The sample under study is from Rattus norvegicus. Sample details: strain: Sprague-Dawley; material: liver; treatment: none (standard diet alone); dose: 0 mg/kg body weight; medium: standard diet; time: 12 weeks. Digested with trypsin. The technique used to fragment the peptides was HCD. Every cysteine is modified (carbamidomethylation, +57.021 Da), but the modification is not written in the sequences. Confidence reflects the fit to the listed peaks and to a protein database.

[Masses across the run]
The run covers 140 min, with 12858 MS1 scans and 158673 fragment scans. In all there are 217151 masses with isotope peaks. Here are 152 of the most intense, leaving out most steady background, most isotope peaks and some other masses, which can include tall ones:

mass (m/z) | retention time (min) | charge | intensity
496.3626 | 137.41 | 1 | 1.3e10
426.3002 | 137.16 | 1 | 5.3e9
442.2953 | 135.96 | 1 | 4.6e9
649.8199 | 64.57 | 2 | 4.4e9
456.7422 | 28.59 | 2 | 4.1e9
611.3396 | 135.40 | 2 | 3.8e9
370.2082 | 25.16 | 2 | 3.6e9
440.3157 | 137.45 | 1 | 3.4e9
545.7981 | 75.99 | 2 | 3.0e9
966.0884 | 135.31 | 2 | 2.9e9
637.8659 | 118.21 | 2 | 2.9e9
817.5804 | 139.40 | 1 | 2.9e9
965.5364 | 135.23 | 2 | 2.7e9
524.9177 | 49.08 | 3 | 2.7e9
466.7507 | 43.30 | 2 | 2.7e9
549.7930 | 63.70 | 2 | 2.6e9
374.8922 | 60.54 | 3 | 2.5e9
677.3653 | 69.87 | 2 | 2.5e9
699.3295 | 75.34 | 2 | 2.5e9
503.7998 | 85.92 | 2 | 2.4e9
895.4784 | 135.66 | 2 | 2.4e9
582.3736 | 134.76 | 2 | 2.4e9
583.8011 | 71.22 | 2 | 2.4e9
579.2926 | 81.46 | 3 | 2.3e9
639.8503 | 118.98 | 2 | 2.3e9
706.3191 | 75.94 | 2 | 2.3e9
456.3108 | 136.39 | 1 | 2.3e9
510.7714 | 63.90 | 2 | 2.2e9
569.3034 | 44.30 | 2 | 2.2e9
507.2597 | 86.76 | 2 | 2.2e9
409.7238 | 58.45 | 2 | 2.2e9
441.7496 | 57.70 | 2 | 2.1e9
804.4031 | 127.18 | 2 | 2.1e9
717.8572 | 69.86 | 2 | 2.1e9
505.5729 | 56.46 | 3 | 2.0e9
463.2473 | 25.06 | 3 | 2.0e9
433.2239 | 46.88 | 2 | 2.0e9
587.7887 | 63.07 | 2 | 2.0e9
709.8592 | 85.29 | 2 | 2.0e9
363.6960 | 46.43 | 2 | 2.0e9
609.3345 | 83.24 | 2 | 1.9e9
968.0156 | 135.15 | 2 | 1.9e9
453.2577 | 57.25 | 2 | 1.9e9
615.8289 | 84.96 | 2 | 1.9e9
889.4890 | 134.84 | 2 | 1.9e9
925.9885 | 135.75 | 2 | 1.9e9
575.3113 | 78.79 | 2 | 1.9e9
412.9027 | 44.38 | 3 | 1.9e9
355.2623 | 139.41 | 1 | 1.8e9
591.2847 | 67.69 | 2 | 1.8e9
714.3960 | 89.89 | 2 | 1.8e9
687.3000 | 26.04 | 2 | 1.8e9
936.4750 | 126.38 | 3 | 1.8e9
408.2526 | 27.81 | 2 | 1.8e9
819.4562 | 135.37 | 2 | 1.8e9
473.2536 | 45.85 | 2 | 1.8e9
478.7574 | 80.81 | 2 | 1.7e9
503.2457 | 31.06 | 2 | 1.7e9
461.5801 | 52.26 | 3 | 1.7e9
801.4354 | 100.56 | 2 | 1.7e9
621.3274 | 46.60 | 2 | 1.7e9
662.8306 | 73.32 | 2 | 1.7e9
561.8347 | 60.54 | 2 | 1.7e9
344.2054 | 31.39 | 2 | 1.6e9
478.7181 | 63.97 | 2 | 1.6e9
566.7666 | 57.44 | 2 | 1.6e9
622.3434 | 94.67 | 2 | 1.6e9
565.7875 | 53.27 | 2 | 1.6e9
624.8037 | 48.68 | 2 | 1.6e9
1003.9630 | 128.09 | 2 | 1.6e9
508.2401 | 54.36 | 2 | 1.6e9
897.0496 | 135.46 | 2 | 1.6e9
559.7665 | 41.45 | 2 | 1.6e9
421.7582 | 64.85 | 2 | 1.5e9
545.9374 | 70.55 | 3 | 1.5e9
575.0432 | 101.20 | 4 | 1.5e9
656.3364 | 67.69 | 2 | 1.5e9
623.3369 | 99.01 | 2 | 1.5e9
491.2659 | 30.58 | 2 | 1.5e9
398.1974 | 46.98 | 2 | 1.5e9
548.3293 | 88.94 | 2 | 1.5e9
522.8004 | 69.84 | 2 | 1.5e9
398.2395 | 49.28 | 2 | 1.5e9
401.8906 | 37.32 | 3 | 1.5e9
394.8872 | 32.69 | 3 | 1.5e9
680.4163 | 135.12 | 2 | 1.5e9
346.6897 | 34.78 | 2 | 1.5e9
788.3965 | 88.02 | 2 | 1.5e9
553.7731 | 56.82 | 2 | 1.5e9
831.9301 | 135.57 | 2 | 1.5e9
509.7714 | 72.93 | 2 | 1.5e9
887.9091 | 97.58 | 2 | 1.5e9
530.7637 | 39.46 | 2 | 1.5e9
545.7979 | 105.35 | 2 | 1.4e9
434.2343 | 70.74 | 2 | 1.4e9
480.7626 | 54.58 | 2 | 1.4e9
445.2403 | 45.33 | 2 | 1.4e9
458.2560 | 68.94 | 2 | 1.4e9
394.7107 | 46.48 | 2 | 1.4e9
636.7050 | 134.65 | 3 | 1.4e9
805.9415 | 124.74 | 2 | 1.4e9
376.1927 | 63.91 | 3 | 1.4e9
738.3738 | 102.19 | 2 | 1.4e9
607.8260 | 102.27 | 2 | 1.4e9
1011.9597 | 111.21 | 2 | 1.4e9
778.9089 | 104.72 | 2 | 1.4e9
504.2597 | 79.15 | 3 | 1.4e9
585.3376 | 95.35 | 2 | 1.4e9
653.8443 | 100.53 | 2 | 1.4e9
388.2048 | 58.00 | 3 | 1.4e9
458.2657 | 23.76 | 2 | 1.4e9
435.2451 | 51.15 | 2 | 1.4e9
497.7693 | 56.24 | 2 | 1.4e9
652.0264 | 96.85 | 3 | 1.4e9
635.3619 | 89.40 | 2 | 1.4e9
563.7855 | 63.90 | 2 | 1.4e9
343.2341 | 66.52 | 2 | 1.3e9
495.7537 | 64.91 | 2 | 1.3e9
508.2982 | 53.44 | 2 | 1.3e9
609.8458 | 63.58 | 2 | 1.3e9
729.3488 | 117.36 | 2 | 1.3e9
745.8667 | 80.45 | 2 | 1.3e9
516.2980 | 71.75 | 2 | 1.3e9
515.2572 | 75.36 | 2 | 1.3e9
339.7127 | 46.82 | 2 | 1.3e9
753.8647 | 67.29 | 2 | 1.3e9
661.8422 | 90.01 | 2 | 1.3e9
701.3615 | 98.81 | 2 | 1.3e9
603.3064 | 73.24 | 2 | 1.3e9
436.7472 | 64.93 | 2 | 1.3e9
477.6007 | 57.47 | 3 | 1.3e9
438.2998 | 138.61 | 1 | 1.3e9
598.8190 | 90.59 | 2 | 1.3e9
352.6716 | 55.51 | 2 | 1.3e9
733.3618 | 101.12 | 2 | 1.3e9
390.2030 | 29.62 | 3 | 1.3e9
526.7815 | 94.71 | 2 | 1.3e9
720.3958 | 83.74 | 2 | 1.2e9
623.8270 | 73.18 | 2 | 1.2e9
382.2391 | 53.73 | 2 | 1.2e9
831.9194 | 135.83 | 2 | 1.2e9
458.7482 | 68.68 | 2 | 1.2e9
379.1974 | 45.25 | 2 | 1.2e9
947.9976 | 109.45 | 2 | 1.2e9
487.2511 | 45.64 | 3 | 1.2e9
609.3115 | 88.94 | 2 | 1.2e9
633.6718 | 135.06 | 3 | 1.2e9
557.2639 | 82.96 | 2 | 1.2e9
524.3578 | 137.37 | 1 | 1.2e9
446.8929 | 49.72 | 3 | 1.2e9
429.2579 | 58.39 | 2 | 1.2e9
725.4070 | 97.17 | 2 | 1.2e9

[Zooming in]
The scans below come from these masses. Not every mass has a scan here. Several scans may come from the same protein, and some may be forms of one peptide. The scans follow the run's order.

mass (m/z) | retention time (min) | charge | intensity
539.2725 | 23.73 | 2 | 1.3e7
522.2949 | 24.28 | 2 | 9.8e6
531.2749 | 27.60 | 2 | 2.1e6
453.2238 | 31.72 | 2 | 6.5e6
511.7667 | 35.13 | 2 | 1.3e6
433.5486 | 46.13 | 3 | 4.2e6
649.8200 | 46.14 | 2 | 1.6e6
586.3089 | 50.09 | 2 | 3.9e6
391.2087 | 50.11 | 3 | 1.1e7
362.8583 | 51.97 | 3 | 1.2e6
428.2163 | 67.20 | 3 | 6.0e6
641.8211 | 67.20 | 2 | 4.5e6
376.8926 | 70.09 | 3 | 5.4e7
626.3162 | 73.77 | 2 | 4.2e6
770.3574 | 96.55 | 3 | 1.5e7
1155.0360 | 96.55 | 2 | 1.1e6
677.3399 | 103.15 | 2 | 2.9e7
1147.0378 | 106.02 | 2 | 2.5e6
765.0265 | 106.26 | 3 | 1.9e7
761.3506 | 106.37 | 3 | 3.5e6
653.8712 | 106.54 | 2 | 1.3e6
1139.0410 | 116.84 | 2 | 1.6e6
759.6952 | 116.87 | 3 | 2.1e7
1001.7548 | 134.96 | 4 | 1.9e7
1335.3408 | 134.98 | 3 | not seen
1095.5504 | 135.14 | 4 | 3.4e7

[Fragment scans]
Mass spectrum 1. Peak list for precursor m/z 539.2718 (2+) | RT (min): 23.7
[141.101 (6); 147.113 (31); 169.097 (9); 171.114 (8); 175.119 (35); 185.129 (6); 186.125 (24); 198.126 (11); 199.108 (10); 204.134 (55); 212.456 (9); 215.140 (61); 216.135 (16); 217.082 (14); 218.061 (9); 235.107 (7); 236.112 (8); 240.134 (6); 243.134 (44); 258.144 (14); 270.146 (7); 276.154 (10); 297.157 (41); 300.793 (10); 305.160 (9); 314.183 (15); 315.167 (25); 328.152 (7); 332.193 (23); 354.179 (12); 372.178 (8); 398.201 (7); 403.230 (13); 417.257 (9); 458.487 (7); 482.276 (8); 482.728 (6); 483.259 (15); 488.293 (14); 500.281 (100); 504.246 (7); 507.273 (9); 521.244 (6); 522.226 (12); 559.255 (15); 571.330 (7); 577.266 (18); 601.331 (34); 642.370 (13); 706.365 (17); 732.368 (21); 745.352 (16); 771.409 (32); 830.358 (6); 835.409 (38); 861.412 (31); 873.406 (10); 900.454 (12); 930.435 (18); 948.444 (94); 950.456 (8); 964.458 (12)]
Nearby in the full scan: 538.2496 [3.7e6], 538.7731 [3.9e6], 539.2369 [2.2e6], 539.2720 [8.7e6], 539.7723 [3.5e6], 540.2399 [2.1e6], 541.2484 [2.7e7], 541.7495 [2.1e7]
Plausible peptides:
- LEEAM[+15.9949]ANKR	high
From: Glutathione S-transferase omega-1 (Gsto1, Q9Z339)
Fragment matches:
| m/z | ion |
|---|---|
| 175.12 | y(1)+ |
| 417.26 | y(3)+ |
| 488.29 | y(4)+ |
| 706.37 | y(6)+ |
| 835.41 | y(7)+ |
| 964.46 | y(8)+ |
| 482.73 | y(8)++ |
| 243.13 | b(2)+ |
| 372.18 | b(3)+ |
| 571.33 | y(5)-CH4SO+ |
| 642.37 | y(6)-CH4SO+ |
| 771.41 | y(7)-CH4SO+ |
| 900.45 | y(8)-CH4SO+ |
| 215.14 | a(2)+ |
| 507.27 | prec-CH4SO++ |
| 314.18 | int. ANK |
Likely interfering peptide: KSEMTPAQGK, charge 2, m/z 538.77; its peaks: y(1)+ 147.11, y(2)+ 204.13, b(2)+ 216.14, y(3)+ 332.19, y(4)+ 403.23, y(5)+ 500.28, b(5)+ 577.27, y(6)+ 601.33, y(7)+ 732.37, b(7)+ 745.35, y(8)+ 861.41, b(9)+ 930.44, y(9)+ 948.44

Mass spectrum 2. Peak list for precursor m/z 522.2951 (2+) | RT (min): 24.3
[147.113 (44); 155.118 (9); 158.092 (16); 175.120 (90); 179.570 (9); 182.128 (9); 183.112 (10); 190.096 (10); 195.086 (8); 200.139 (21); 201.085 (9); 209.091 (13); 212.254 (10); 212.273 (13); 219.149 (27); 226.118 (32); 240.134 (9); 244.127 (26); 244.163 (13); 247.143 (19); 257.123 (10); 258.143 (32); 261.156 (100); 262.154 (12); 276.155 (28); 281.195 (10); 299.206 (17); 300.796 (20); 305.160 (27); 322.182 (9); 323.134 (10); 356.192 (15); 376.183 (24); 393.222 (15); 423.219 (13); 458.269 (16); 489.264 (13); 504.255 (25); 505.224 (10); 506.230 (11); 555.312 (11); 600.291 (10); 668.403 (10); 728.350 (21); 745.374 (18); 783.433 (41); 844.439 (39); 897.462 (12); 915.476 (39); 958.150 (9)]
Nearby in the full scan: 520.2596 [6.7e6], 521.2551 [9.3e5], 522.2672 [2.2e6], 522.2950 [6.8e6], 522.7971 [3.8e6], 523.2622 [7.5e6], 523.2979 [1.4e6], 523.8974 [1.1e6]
Plausible peptides:
- KAVQQLDNK	very high
From: UPF0729 protein C18orf32 homolog (B1WC88)
Fragment matches:
| m/z | ion |
|---|---|
| 147.11 | y(1)+ |
| 261.16 | y(2)+ |
| 376.18 | y(3)+ |
| 489.26 | y(4)+ |
| 745.37 | y(6)+ |
| 844.44 | y(7)+ |
| 915.48 | y(8)+ |
| 200.14 | b(2)+ |
| 299.21 | b(3)+ |
| 555.31 | b(5)+ |
| 668.40 | b(6)+ |
| 783.43 | b(7)+ |
| 897.46 | b(8)+ |
| 244.13 | y(2)-NH3+ |
| 600.29 | y(5)-NH3+ |
| 728.35 | y(6)-NH3+ |
| 182.13 | b(2)-H2O+ |
| 183.11 | b(2)-NH3+ |
| 281.20 | b(3)-H2O+ |
| 257.12 | int. QQ |
| 356.19 | int. VQQ |

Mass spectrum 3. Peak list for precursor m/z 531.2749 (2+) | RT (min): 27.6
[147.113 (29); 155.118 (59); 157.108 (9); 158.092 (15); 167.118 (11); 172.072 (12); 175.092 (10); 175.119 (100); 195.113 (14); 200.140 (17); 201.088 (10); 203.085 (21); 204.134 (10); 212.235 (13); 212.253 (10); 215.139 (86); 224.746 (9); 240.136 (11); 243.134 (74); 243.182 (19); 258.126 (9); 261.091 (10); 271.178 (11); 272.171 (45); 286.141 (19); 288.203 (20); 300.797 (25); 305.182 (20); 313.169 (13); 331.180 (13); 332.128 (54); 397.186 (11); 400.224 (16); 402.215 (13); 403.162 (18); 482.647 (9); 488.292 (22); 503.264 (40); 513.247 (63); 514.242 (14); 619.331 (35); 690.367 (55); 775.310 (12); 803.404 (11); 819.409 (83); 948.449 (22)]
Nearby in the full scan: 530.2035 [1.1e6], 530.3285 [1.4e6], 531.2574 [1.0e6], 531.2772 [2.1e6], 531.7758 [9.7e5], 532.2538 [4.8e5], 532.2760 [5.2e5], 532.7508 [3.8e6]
Compared with scan 1, this peptide measures about 15.99 Da lighter. Recurring here: that scan's b(2)+, y(1)+ and y(4)+. Moved by the same mass: scan 1's y(6)+ to 690.37, y(7)+ to 819.41, y(8)+ to 948.45.
Plausible peptides:
- LEEAMANKR	very high
From: Glutathione S-transferase omega-1 (Gsto1, Q9Z339)
Fragment matches:
| m/z | ion |
|---|---|
| 175.12 | y(1)+ |
| 488.29 | y(4)+ |
| 619.33 | y(5)+ |
| 690.37 | y(6)+ |
| 819.41 | y(7)+ |
| 948.45 | y(8)+ |
| 243.13 | b(2)+ |
| 157.11 | y(1)-H2O+ |
| 158.09 | y(1)-NH3+ |
| 400.22 | y(3)-NH3+ |
| 215.14 | a(2)+ |
| 201.09 | int. EA |
| 203.09 | int. AM |
| 332.13 | int. EAM |
| 403.16 | int. EAMA |

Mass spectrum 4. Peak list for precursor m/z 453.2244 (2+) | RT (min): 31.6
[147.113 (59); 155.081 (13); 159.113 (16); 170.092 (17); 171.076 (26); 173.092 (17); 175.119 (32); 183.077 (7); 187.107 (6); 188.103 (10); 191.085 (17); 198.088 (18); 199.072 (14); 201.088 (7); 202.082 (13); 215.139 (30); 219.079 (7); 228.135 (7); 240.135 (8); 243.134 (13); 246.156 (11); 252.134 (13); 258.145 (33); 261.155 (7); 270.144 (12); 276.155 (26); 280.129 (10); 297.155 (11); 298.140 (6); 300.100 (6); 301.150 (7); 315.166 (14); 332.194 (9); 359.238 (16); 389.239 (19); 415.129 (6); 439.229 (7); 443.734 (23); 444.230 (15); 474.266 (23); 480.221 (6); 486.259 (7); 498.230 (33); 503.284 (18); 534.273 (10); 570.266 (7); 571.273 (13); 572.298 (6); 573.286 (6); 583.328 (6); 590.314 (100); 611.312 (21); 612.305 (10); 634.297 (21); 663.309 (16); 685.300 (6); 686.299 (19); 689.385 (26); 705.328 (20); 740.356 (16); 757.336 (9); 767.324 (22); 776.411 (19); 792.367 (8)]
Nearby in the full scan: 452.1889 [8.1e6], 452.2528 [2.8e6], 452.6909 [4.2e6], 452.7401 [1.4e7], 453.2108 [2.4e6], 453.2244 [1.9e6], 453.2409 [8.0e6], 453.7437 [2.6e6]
Against scan 3, the neutral mass is about 156.10 Da lighter. Recurring here: that scan's b(2)+. Shifted by that mass: that scan's y(4)+ to 332.19 (y(3)+ here), y(6)+ to 534.27 (y(5)+ here), y(7)+ to 663.31 (y(6)+ here), y(8)+ to 792.37 (y(7)+ here).
Plausible peptides:
- LEEAMANK	very high
From: Glutathione S-transferase omega-1 (Gsto1, Q9Z339)
Fragment matches:
| m/z | ion |
|---|---|
| 147.11 | y(1)+ |
| 261.16 | y(2)+ |
| 332.19 | y(3)+ |
| 534.27 | y(5)+ |
| 663.31 | y(6)+ |
| 792.37 | y(7)+ |
| 243.13 | b(2)+ |
| 315.17 | y(3)-NH3+ |
| 215.14 | a(2)+ |

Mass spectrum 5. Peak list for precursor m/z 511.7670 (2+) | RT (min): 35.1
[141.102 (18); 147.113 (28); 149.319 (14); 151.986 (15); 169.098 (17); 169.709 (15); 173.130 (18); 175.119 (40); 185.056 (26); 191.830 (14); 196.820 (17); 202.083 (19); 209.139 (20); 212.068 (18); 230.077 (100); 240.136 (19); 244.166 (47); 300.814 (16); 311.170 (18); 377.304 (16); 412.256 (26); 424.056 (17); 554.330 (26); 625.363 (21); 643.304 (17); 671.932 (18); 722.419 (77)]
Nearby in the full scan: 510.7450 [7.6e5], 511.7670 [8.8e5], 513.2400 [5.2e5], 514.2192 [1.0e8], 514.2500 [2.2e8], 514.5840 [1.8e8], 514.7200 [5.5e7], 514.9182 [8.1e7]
Plausible peptides:
- DNAPAAAPAPK	very high
From: FAD-linked sulfhydryl oxidase ALR (Gfer, Q63042)
Fragment matches:
| m/z | ion |
|---|---|
| 147.11 | y(1)+ |
| 244.17 | y(2)+ |
| 412.26 | y(4)+ |
| 554.33 | y(6)+ |
| 625.36 | y(7)+ |
| 722.42 | y(8)+ |
| 230.08 | b(2)+ |
| 212.07 | b(2)-H2O+ |
| 202.08 | a(2)+ |
| 141.10 | int. AP-CO |
| 169.10 | int. AP |
| 240.14 | int. APA |
| 311.17 | int. APAA |

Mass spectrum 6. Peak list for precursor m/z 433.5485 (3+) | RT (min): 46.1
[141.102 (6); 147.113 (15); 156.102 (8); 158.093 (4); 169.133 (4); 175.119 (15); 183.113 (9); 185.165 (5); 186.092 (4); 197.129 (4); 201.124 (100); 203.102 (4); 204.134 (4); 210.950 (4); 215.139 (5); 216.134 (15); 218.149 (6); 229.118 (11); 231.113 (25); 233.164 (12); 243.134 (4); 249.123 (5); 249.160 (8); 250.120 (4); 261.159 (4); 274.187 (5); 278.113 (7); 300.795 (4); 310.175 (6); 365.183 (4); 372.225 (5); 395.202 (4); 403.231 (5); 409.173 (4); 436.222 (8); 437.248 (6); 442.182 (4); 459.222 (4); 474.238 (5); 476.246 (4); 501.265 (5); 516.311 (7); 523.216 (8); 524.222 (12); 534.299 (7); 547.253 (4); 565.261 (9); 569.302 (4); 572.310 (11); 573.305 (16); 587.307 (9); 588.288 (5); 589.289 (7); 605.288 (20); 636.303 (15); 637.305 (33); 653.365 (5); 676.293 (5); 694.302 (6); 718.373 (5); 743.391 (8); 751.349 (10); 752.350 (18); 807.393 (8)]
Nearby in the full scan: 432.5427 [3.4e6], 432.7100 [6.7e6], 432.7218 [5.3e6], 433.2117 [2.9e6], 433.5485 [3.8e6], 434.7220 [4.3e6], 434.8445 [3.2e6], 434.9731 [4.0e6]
Plausible peptides:
- EFSKLEEAM[+15.9949]AK	very high
From: a variant or close relative of Glutathione S-transferase omega-1 (Gsto1, Q9Z339)
Fragment matches:
| m/z | ion |
|---|---|
| 147.11 | y(1)+ |
| 218.15 | y(2)+ |
| 365.18 | y(3)+ |
| 436.22 | y(4)+ |
| 565.26 | y(5)+ |
| 694.30 | y(6)+ |
| 807.39 | y(7)+ |
| 201.12 | y(2)-NH3+ |
| 372.23 | y(4)-CH4SO+ |
| 501.27 | y(5)-CH4SO+ |
| 547.25 | y(5)-H2O+ |
| 676.29 | y(6)-H2O+ |
| 743.39 | y(7)-CH4SO+ |
| 474.24 | b(4)-H2O+ |
| 587.31 | b(5)-H2O+ |
| 459.22 | b(8)-NH3++ |
| 249.12 | a(2)+ |

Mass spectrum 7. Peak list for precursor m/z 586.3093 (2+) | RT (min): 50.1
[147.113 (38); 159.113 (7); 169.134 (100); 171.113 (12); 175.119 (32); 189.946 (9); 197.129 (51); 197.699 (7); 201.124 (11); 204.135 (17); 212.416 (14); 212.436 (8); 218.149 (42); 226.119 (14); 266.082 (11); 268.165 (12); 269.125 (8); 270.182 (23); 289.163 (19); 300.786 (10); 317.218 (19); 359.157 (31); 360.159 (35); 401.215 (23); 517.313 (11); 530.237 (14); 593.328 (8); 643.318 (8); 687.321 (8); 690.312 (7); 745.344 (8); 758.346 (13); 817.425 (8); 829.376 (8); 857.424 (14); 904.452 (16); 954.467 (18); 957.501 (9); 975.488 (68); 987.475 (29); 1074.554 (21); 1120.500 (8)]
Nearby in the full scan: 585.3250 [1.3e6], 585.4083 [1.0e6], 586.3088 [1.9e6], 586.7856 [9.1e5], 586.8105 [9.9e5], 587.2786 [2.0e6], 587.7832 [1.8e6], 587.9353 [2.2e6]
Plausible peptides:
- PVASSHFIDAK	very high
From: Glutathione S-transferase omega-1 (Gsto1, Q9Z339)
Fragment matches:
| m/z | ion |
|---|---|
| 147.11 | y(1)+ |
| 218.15 | y(2)+ |
| 593.33 | y(5)+ |
| 817.43 | y(7)+ |
| 904.45 | y(8)+ |
| 975.49 | y(9)+ |
| 1074.55 | y(10)+ |
| 197.13 | b(2)+ |
| 268.17 | b(3)+ |
| 954.47 | b(9)+ |
| 201.12 | y(2)-NH3+ |
| 169.13 | a(2)+ |
| 171.11 | int. VA |

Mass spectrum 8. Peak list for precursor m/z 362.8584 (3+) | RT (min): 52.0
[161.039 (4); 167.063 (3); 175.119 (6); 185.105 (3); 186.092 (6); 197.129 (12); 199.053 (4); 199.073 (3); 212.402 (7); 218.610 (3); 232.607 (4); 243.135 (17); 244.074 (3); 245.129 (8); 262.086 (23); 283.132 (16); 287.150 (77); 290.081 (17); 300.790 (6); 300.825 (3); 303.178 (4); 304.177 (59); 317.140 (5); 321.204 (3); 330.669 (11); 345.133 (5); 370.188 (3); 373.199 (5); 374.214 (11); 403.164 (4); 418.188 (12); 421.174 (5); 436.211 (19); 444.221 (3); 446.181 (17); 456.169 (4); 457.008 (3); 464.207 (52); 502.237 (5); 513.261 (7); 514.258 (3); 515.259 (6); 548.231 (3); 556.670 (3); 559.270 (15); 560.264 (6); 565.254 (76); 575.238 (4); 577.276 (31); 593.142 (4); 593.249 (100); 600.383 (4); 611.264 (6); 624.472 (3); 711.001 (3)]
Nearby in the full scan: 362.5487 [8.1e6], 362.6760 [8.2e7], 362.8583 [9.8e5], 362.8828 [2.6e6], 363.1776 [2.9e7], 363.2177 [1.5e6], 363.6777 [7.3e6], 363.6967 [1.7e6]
Plausible peptides:
- TTNFTSFIR	very low
From: Heat shock factor protein 5 (Hsf5, A0A8I6G7F5), if the peptide is right
Fragment matches:
| m/z | ion |
|---|---|
| 175.12 | y(1)+ |
| 317.14 | b(3)+ |
| 464.21 | b(4)+ |
| 565.25 | b(5)+ |
| 303.18 | y(5)-H2O++ |
| 548.23 | b(5)-NH3+ |

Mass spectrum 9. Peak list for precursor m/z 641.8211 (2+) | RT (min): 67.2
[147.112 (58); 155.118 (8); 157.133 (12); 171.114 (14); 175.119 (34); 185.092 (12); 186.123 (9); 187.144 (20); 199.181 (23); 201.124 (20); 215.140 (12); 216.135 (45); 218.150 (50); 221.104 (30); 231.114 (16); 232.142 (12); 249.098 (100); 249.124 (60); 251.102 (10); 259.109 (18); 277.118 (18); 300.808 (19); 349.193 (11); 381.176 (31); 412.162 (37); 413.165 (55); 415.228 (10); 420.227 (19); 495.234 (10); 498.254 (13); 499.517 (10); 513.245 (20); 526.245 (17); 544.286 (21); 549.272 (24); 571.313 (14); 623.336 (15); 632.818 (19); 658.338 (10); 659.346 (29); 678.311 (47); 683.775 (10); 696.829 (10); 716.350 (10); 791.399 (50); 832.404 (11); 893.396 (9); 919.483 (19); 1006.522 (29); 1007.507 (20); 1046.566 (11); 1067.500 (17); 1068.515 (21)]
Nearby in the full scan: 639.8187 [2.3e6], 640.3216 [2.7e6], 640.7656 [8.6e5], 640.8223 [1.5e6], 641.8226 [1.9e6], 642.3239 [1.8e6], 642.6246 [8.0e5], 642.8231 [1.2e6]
Compared with scan 6, this peptide measures about 16.00 Da lighter. Recurring here: scan 6's y(1)+ and y(2)+. Shifted by that mass: that scan's y(3)+ to 349.19, y(4)+ to 420.23, y(5)+ to 549.27, y(6)+ to 678.31, y(7)+ to 791.40.
Plausible peptides:
- EFSKLEEAMAK	very high
From: a variant or close relative of Glutathione S-transferase omega-1 (Gsto1, Q9Z339)
Fragment matches:
| m/z | ion |
|---|---|
| 147.11 | y(1)+ |
| 218.15 | y(2)+ |
| 349.19 | y(3)+ |
| 420.23 | y(4)+ |
| 549.27 | y(5)+ |
| 678.31 | y(6)+ |
| 791.40 | y(7)+ |
| 919.48 | y(8)+ |
| 1006.52 | y(9)+ |
| 277.12 | b(2)+ |
| 201.12 | y(2)-NH3+ |
| 259.11 | b(2)-H2O+ |
| 249.12 | a(2)+ |
| 632.82 | prec-H2O++ |

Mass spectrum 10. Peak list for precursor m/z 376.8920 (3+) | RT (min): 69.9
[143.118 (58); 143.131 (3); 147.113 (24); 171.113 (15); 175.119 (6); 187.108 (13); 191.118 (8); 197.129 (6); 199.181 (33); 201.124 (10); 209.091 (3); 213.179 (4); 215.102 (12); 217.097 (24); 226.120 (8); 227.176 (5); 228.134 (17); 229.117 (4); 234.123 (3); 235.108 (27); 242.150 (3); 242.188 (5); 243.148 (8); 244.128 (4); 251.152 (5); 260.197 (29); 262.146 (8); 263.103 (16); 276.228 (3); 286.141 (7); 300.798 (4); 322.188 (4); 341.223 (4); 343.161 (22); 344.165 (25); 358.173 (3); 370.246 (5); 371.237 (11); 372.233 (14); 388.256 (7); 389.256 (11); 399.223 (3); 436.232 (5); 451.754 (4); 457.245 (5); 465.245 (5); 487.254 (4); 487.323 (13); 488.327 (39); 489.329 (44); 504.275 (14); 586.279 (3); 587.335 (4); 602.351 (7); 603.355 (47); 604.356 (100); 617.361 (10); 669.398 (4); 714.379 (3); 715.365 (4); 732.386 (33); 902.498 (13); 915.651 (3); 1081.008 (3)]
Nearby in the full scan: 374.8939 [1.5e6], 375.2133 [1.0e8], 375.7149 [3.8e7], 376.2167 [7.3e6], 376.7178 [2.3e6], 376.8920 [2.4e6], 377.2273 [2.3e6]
Plausible peptides: unknown

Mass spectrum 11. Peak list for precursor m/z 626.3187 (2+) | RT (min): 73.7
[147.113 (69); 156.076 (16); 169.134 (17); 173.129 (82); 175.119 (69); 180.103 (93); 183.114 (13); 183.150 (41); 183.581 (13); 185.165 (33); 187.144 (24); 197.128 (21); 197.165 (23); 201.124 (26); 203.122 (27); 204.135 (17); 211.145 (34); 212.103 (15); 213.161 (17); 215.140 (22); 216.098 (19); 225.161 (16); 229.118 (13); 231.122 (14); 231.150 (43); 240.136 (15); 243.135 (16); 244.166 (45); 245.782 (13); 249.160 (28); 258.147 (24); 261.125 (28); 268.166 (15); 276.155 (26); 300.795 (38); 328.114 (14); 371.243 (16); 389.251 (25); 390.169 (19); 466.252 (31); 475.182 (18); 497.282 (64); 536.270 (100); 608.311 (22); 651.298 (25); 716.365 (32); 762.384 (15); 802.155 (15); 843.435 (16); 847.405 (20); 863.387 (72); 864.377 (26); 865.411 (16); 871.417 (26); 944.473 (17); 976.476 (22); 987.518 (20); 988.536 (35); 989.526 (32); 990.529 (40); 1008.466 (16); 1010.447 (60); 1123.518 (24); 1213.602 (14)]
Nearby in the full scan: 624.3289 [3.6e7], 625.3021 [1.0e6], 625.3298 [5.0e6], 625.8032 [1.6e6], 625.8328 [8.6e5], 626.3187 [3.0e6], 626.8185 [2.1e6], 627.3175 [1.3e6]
Plausible peptides:
- KLFPDDPYEK	very high
From: Glutathione S-transferase omega-1 (Gsto1, Q9Z339)
Fragment matches:
| m/z | ion |
|---|---|
| 147.11 | y(1)+ |
| 276.16 | y(2)+ |
| 536.27 | y(4)+ |
| 651.30 | y(5)+ |
| 863.39 | y(7)+ |
| 1010.45 | y(8)+ |
| 1123.52 | y(9)+ |
| 389.25 | b(3)+ |
| 716.37 | b(6)+ |
| 976.48 | b(8)+ |
| 258.15 | y(2)-H2O+ |
| 225.16 | b(2)-NH3+ |
| 371.24 | b(3)-H2O+ |
| 328.11 | int. PDD |
| 475.18 | int. FPDD |

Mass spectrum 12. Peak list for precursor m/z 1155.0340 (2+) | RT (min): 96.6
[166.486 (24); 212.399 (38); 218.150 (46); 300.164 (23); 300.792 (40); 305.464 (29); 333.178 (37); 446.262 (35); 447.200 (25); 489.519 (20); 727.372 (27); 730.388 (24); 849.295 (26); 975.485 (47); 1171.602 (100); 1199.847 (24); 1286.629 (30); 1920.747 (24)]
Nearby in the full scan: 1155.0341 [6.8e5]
Plausible peptides:
- LWM[+15.9949]ATM[+15.9949]QEDPVASSHFIDAK	high
From: Glutathione S-transferase omega-1 (Gsto1, Q9Z339)
Fragment matches:
| m/z | ion |
|---|---|
| 218.15 | y(2)+ |
| 333.18 | y(3)+ |
| 446.26 | y(4)+ |
| 730.39 | y(6)+ |
| 975.49 | y(9)+ |
| 1171.60 | y(11)+ |
| 1286.63 | y(12)+ |
| 447.20 | b(3)+ |

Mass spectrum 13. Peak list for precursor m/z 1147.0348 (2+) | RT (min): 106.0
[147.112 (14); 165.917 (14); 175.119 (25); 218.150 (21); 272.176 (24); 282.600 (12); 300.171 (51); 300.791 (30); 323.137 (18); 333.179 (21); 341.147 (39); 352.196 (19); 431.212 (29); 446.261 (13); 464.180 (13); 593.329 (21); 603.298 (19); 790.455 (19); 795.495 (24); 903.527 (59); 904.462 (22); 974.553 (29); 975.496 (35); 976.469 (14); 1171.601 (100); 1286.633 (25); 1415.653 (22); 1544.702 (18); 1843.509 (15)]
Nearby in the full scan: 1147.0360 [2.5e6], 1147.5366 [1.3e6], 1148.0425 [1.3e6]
Against scan 12, the neutral mass is about 16.00 Da lighter. Recurring here: that scan's y(2)+, y(3)+, y(4)+, y(9)+, y(11)+ and y(12)+. Shifted by that mass: that scan's b(3)+ to 431.21.
Plausible peptides:
- LWMATM[+15.9949]QEDPVASSHFIDAK	very high
From: Glutathione S-transferase omega-1 (Gsto1, Q9Z339)
Fragment matches:
| m/z | ion |
|---|---|
| 147.11 | y(1)+ |
| 218.15 | y(2)+ |
| 333.18 | y(3)+ |
| 446.26 | y(4)+ |
| 593.33 | y(5)+ |
| 904.46 | y(8)+ |
| 975.50 | y(9)+ |
| 1171.60 | y(11)+ |
| 1286.63 | y(12)+ |
| 1415.65 | y(13)+ |
| 300.17 | b(2)+ |
| 431.21 | b(3)+ |
| 603.30 | b(5)+ |
| 272.18 | a(2)+ |

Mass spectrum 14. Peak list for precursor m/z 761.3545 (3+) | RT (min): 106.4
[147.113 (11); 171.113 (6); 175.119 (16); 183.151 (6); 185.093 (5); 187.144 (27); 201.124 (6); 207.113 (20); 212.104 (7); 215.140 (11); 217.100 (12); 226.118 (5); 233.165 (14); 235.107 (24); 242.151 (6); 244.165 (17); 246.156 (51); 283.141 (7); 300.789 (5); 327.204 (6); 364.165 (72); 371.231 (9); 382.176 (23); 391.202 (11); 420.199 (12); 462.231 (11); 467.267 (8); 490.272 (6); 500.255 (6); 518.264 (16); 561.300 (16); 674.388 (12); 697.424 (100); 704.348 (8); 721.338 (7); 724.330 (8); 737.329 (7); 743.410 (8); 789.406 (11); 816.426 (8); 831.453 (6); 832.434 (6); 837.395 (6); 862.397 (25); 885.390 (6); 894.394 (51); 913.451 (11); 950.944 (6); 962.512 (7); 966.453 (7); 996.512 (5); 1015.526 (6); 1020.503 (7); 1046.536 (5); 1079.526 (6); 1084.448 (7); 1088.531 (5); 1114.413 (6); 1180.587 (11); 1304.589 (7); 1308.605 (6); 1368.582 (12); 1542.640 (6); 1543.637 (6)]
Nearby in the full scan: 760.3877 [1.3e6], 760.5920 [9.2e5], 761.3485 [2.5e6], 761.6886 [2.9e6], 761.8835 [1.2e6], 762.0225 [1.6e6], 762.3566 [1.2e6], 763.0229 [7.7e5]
Plausible peptides:
- FSFLPGGAHSEM[+15.9949]TDDLVTDAR	very high
From: FAD-linked sulfhydryl oxidase ALR (Gfer, Q63042)
Fragment matches:
| m/z | ion |
|---|---|
| 175.12 | y(1)+ |
| 246.16 | y(2)+ |
| 462.23 | y(4)+ |
| 561.30 | y(5)+ |
| 674.39 | y(6)+ |
| 789.41 | y(7)+ |
| 1368.58 | y(12)+ |
| 894.39 | y(17)++ |
| 950.94 | y(18)++ |
| 235.11 | b(2)+ |
| 382.18 | b(3)+ |
| 1304.59 | y(12)-CH4SO+ |
| 862.40 | y(17)-CH4SO++ |
| 885.39 | y(17)-H2O++ |
| 217.10 | b(2)-H2O+ |
| 364.17 | b(3)-H2O+ |
| 207.11 | a(2)+ |
| 201.12 | int. VT |
| 212.10 | int. PGG |
| 283.14 | int. PGGA |
| 420.20 | int. PGGAH |

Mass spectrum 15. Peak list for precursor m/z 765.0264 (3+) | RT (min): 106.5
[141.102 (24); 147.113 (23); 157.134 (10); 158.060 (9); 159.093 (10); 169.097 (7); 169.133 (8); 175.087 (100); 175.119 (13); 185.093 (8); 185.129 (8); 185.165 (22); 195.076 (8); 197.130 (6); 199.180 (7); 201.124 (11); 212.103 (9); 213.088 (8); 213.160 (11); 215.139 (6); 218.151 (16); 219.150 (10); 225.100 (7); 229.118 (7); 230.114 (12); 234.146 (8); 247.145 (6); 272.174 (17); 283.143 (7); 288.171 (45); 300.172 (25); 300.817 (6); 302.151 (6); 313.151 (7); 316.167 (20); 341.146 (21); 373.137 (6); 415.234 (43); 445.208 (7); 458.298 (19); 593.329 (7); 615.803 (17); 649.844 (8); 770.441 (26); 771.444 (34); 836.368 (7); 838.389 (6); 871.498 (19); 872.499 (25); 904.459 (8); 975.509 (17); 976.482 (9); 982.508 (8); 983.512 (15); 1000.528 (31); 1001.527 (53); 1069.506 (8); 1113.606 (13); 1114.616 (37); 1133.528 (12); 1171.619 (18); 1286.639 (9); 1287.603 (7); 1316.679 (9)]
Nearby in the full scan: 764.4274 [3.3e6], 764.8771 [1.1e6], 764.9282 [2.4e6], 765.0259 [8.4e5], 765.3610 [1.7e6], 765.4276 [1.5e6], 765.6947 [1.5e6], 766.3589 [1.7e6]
The same neutral mass as scan 13, in a different charge state and at about the same time. Recurring here: scan 13's b(2)+, y(1)+, y(2)+, y(5)+, y(8)+, y(9)+, y(11)+ and y(12)+.
Plausible peptides:
- LWMATM[+15.9949]QEDPVASSHFIDAK	low
- LWM[+15.9949]ATMQEDPVASSHFIDAK	very low
The doubt is over which residue is modified.
From: Glutathione S-transferase omega-1 (Gsto1, Q9Z339)
Fragment matches (top candidate):
| m/z | ion |
|---|---|
| 147.11 | y(1)+ |
| 218.15 | y(2)+ |
| 593.33 | y(5)+ |
| 904.46 | y(8)+ |
| 975.51 | y(9)+ |
| 1171.62 | y(11)+ |
| 1286.64 | y(12)+ |
| 300.17 | b(2)+ |
| 201.12 | y(2)-NH3+ |
| 272.17 | a(2)+ |
| 159.09 | imm W |

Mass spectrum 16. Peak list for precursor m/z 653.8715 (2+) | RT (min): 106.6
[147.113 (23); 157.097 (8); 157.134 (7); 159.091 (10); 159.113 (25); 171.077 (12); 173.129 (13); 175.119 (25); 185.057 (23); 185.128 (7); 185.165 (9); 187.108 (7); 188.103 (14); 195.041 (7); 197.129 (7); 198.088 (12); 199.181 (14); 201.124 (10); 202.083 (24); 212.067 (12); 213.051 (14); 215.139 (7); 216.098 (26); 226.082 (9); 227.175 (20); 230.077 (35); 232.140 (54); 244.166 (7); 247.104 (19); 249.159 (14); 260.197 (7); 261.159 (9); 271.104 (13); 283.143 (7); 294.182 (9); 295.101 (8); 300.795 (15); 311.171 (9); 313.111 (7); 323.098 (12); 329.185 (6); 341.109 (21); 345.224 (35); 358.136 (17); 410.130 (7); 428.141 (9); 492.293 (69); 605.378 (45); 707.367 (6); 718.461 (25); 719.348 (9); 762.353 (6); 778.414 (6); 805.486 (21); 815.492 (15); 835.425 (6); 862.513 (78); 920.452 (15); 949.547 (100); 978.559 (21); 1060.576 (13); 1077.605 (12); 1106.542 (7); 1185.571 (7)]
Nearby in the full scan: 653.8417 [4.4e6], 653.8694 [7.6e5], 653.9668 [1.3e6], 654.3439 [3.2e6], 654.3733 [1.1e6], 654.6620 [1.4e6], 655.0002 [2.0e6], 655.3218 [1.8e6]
Plausible peptides:
- NTLYLQLNSLK	high
From: RCG21054 (rCG_21054, A6KDH3)
Fragment matches:
| m/z | ion |
|---|---|
| 147.11 | y(1)+ |
| 260.20 | y(2)+ |
| 815.49 | y(7)+ |
| 978.56 | y(8)+ |
| 216.10 | b(2)+ |
| 329.19 | b(3)+ |
| 198.09 | b(2)-H2O+ |
| 311.17 | b(3)-H2O+ |
| 188.10 | a(2)+ |
Likely interfering peptide: DNQSGSLLFIGR, charge 2, m/z 653.84; its peaks: y(1)+ 175.12, b(2)+ 230.08, y(2)+ 232.14, y(3)+ 345.22, b(3)+ 358.14, y(4)+ 492.29, y(5)+ 605.38, y(6)+ 718.46, y(8)+ 862.51, y(9)+ 949.55, y(10)+ 1077.61

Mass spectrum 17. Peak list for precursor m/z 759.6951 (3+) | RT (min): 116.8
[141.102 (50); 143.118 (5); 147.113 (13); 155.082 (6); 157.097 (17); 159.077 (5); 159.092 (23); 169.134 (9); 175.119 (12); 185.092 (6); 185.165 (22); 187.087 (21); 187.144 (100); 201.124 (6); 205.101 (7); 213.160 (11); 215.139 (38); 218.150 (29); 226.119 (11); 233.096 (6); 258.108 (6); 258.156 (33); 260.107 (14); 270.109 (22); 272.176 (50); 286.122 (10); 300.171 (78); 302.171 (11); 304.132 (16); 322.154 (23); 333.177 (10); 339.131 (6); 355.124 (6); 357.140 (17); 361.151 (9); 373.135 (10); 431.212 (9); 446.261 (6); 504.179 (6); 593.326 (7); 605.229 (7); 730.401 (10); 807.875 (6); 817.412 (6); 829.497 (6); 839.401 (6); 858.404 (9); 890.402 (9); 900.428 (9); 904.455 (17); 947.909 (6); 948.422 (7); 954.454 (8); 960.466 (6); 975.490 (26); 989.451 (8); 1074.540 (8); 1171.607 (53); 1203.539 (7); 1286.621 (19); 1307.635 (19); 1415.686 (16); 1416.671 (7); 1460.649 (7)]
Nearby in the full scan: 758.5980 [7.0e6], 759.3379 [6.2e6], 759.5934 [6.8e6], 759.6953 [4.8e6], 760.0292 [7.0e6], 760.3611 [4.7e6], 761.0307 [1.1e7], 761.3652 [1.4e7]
Relative to scan 13, the neutral mass is about 15.99 Da lighter. Recurring here: that scan's y(2)+, y(3)+, y(4)+, y(5)+, y(8)+, y(9)+, y(11)+ and y(12)+.
Plausible peptides:
- LWMATMQEDPVASSHFIDAK	very high
From: Glutathione S-transferase omega-1 (Gsto1, Q9Z339)
Fragment matches:
| m/z | ion |
|---|---|
| 147.11 | y(1)+ |
| 218.15 | y(2)+ |
| 333.18 | y(3)+ |
| 446.26 | y(4)+ |
| 593.33 | y(5)+ |
| 730.40 | y(6)+ |
| 817.41 | y(7)+ |
| 904.46 | y(8)+ |
| 975.49 | y(9)+ |
| 1074.54 | y(10)+ |
| 1171.61 | y(11)+ |
| 1286.62 | y(12)+ |
| 1415.69 | y(13)+ |
| 989.45 | y(18)++ |
| 300.17 | b(2)+ |
| 431.21 | b(3)+ |
| 1203.54 | b(10)+ |
| 1460.65 | b(13)+ |
| 201.12 | y(2)-NH3+ |
| 272.18 | a(2)+ |
| 286.12 | int. MAT-H2O |
| 304.13 | int. MAT |
| 355.12 | int. QED-H2O |
| 361.15 | int. TMQ |
| 373.14 | int. QED |
| 504.18 | int. MQED |
| 159.09 | imm W |

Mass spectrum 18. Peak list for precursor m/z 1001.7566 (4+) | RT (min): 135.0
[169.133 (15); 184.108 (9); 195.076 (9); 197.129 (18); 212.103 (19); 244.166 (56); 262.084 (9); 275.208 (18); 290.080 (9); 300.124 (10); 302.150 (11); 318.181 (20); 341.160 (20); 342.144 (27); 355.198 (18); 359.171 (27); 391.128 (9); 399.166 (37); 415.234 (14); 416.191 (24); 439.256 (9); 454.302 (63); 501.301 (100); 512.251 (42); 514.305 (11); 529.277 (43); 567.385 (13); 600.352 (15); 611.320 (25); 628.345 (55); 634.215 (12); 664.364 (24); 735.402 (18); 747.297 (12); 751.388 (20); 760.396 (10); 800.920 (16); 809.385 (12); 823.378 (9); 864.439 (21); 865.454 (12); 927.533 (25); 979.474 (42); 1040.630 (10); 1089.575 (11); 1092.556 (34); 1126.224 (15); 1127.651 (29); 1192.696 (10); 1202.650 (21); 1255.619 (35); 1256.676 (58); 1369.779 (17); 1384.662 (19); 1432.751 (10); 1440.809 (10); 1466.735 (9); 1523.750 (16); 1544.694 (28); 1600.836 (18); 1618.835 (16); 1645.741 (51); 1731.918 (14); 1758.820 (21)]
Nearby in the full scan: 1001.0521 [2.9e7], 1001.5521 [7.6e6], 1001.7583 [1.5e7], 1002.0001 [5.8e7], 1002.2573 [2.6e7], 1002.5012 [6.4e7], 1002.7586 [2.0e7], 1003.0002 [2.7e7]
Plausible peptides:
- NPFGLVPVLENTQGHLITESVITCEYLDEAYPEKK	very high
From: Glutathione S-transferase omega-1 (Gsto1, Q9Z339)
Fragment matches:
| m/z | ion |
|---|---|
| 275.21 | y(2)+ |
| 501.30 | y(4)+ |
| 664.36 | y(5)+ |
| 735.40 | y(6)+ |
| 864.44 | y(7)+ |
| 979.47 | y(8)+ |
| 1092.56 | y(9)+ |
| 1255.62 | y(10)+ |
| 1384.66 | y(11)+ |
| 1544.69 | y(12)+ |
| 1645.74 | y(13)+ |
| 823.38 | y(13)++ |
| 1758.82 | y(14)+ |
| 1126.22 | y(29)+++ |
| 212.10 | b(2)+ |
| 359.17 | b(3)+ |
| 416.19 | b(4)+ |
| 529.28 | b(5)+ |
| 628.35 | b(6)+ |
| 195.08 | b(2)-NH3+ |
| 341.16 | b(3)-H2O+ |
| 342.14 | b(3)-NH3+ |
| 399.17 | b(4)-NH3+ |
| 512.25 | b(5)-NH3+ |
| 611.32 | b(6)-NH3+ |
| 184.11 | a(2)+ |
| 600.35 | a(6)+ |
| 169.13 | int. VP-CO |
| 197.13 | int. VP |
| 262.08 | int. TC |
| 290.08 | int. CE |
| 302.15 | int. PFG |
| 318.18 | int. FGL |
| 355.20 | int. PEK |
| 391.13 | int. TCE |
| 415.23 | int. PFGL |
| 439.26 | int. PVLE |
| 514.31 | int. PFGLV |

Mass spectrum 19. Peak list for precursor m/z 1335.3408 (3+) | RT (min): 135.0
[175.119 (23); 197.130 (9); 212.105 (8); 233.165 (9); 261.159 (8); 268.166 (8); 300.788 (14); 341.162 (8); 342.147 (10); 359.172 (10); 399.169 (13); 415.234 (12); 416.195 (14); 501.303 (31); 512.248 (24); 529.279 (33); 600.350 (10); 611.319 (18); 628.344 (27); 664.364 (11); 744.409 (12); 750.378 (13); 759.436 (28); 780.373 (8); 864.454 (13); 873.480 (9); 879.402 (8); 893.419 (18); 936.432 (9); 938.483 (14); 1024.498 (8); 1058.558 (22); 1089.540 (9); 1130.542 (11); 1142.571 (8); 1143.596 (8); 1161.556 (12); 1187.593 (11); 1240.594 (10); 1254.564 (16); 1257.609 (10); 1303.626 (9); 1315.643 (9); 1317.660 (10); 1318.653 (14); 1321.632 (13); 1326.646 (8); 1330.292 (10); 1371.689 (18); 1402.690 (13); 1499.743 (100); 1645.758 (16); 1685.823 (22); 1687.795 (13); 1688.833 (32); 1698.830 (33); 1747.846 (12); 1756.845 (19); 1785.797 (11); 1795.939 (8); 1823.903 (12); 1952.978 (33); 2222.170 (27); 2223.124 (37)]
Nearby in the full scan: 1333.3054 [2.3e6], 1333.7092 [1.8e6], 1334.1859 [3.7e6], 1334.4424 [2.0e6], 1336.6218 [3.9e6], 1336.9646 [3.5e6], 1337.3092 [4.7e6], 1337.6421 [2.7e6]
The same neutral mass as scan 18, at another charge and at about the same time. The peaks in common include scan 18's b(3)+, b(4)+, b(5)+, b(6)+, y(4)+, y(5)+, y(7)+ and y(13)+.
Plausible peptides:
- NPFGLVPVLENTQGHLITESVITCEYLDEAYPEKK	high
From: Glutathione S-transferase omega-1 (Gsto1, Q9Z339)
Fragment matches:
| m/z | ion |
|---|---|
| 501.30 | y(4)+ |
| 664.36 | y(5)+ |
| 864.45 | y(7)+ |
| 1645.76 | y(13)+ |
| 1688.83 | y(29)++ |
| 212.11 | b(2)+ |
| 359.17 | b(3)+ |
| 416.20 | b(4)+ |
| 529.28 | b(5)+ |
| 628.34 | b(6)+ |
| 341.16 | b(3)-H2O+ |
| 342.15 | b(3)-NH3+ |
| 399.17 | b(4)-NH3+ |
| 512.25 | b(5)-NH3+ |
| 611.32 | b(6)-NH3+ |
| 600.35 | a(6)+ |
| 415.23 | int. PFGL |

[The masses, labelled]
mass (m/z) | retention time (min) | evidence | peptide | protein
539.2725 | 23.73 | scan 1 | LEEAM[+15.9949]ANKR | Gsto1
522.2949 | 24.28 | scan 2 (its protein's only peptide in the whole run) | KAVQQLDNK | UPF0729 protein C18orf32 homolog (B1WC88) (rests on one peptide)
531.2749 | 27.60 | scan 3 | LEEAMANKR | Gsto1
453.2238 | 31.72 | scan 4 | LEEAMANK | Gsto1
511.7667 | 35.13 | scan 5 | DNAPAAAPAPK | Gfer
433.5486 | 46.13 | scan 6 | EFSKLEEAM[+15.9949]AK | a variant or close relative of Gsto1
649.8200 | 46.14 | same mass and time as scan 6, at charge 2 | EFSKLEEAM[+15.9949]AK | a variant or close relative of Gsto1
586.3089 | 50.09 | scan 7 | PVASSHFIDAK | Gsto1
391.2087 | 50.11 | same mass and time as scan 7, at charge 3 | PVASSHFIDAK | Gsto1
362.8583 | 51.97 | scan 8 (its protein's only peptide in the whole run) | TTNFTSFIR (only a guess) | Hsf5, if the peptide is right (rests on one peptide)
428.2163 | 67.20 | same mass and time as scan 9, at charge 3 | EFSKLEEAMAK | a variant or close relative of Gsto1
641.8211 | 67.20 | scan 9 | EFSKLEEAMAK | a variant or close relative of Gsto1
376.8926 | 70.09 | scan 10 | unknown | -
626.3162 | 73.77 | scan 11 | KLFPDDPYEK | Gsto1
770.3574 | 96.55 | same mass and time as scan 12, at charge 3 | LWM[+15.9949]ATM[+15.9949]QEDPVASSHFIDAK | Gsto1
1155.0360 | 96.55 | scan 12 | LWM[+15.9949]ATM[+15.9949]QEDPVASSHFIDAK | Gsto1
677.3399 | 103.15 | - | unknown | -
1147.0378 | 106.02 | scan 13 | LWMATM[+15.9949]QEDPVASSHFIDAK | Gsto1
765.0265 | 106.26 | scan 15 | LWMATM[+15.9949]QEDPVASSHFIDAK (site uncertain) | Gsto1
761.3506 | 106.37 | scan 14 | FSFLPGGAHSEM[+15.9949]TDDLVTDAR | Gfer
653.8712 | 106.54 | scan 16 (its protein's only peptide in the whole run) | NTLYLQLNSLK | RCG21054 (A6KDH3) (rests on one peptide)
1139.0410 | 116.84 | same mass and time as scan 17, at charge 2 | LWMATMQEDPVASSHFIDAK | Gsto1
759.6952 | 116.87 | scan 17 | LWMATMQEDPVASSHFIDAK | Gsto1
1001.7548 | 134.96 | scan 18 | NPFGLVPVLENTQGHLITESVITCEYLDEAYPEKK | Gsto1
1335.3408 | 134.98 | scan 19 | NPFGLVPVLENTQGHLITESVITCEYLDEAYPEKK | Gsto1
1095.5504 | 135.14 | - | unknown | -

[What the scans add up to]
- Scans 1, 3, 4, 6, 7, 9, 11, 12, 13, 15, 17, 18 and 19: 7 peptides of Glutathione S-transferase omega-1 (Gsto1, Q9Z339) or of its close relatives.
- Scans 5 and 14: 2 peptides of FAD-linked sulfhydryl oxidase ALR (Gfer, Q63042). These scans cover residues 16-36 and 45-55 of its 198 residues.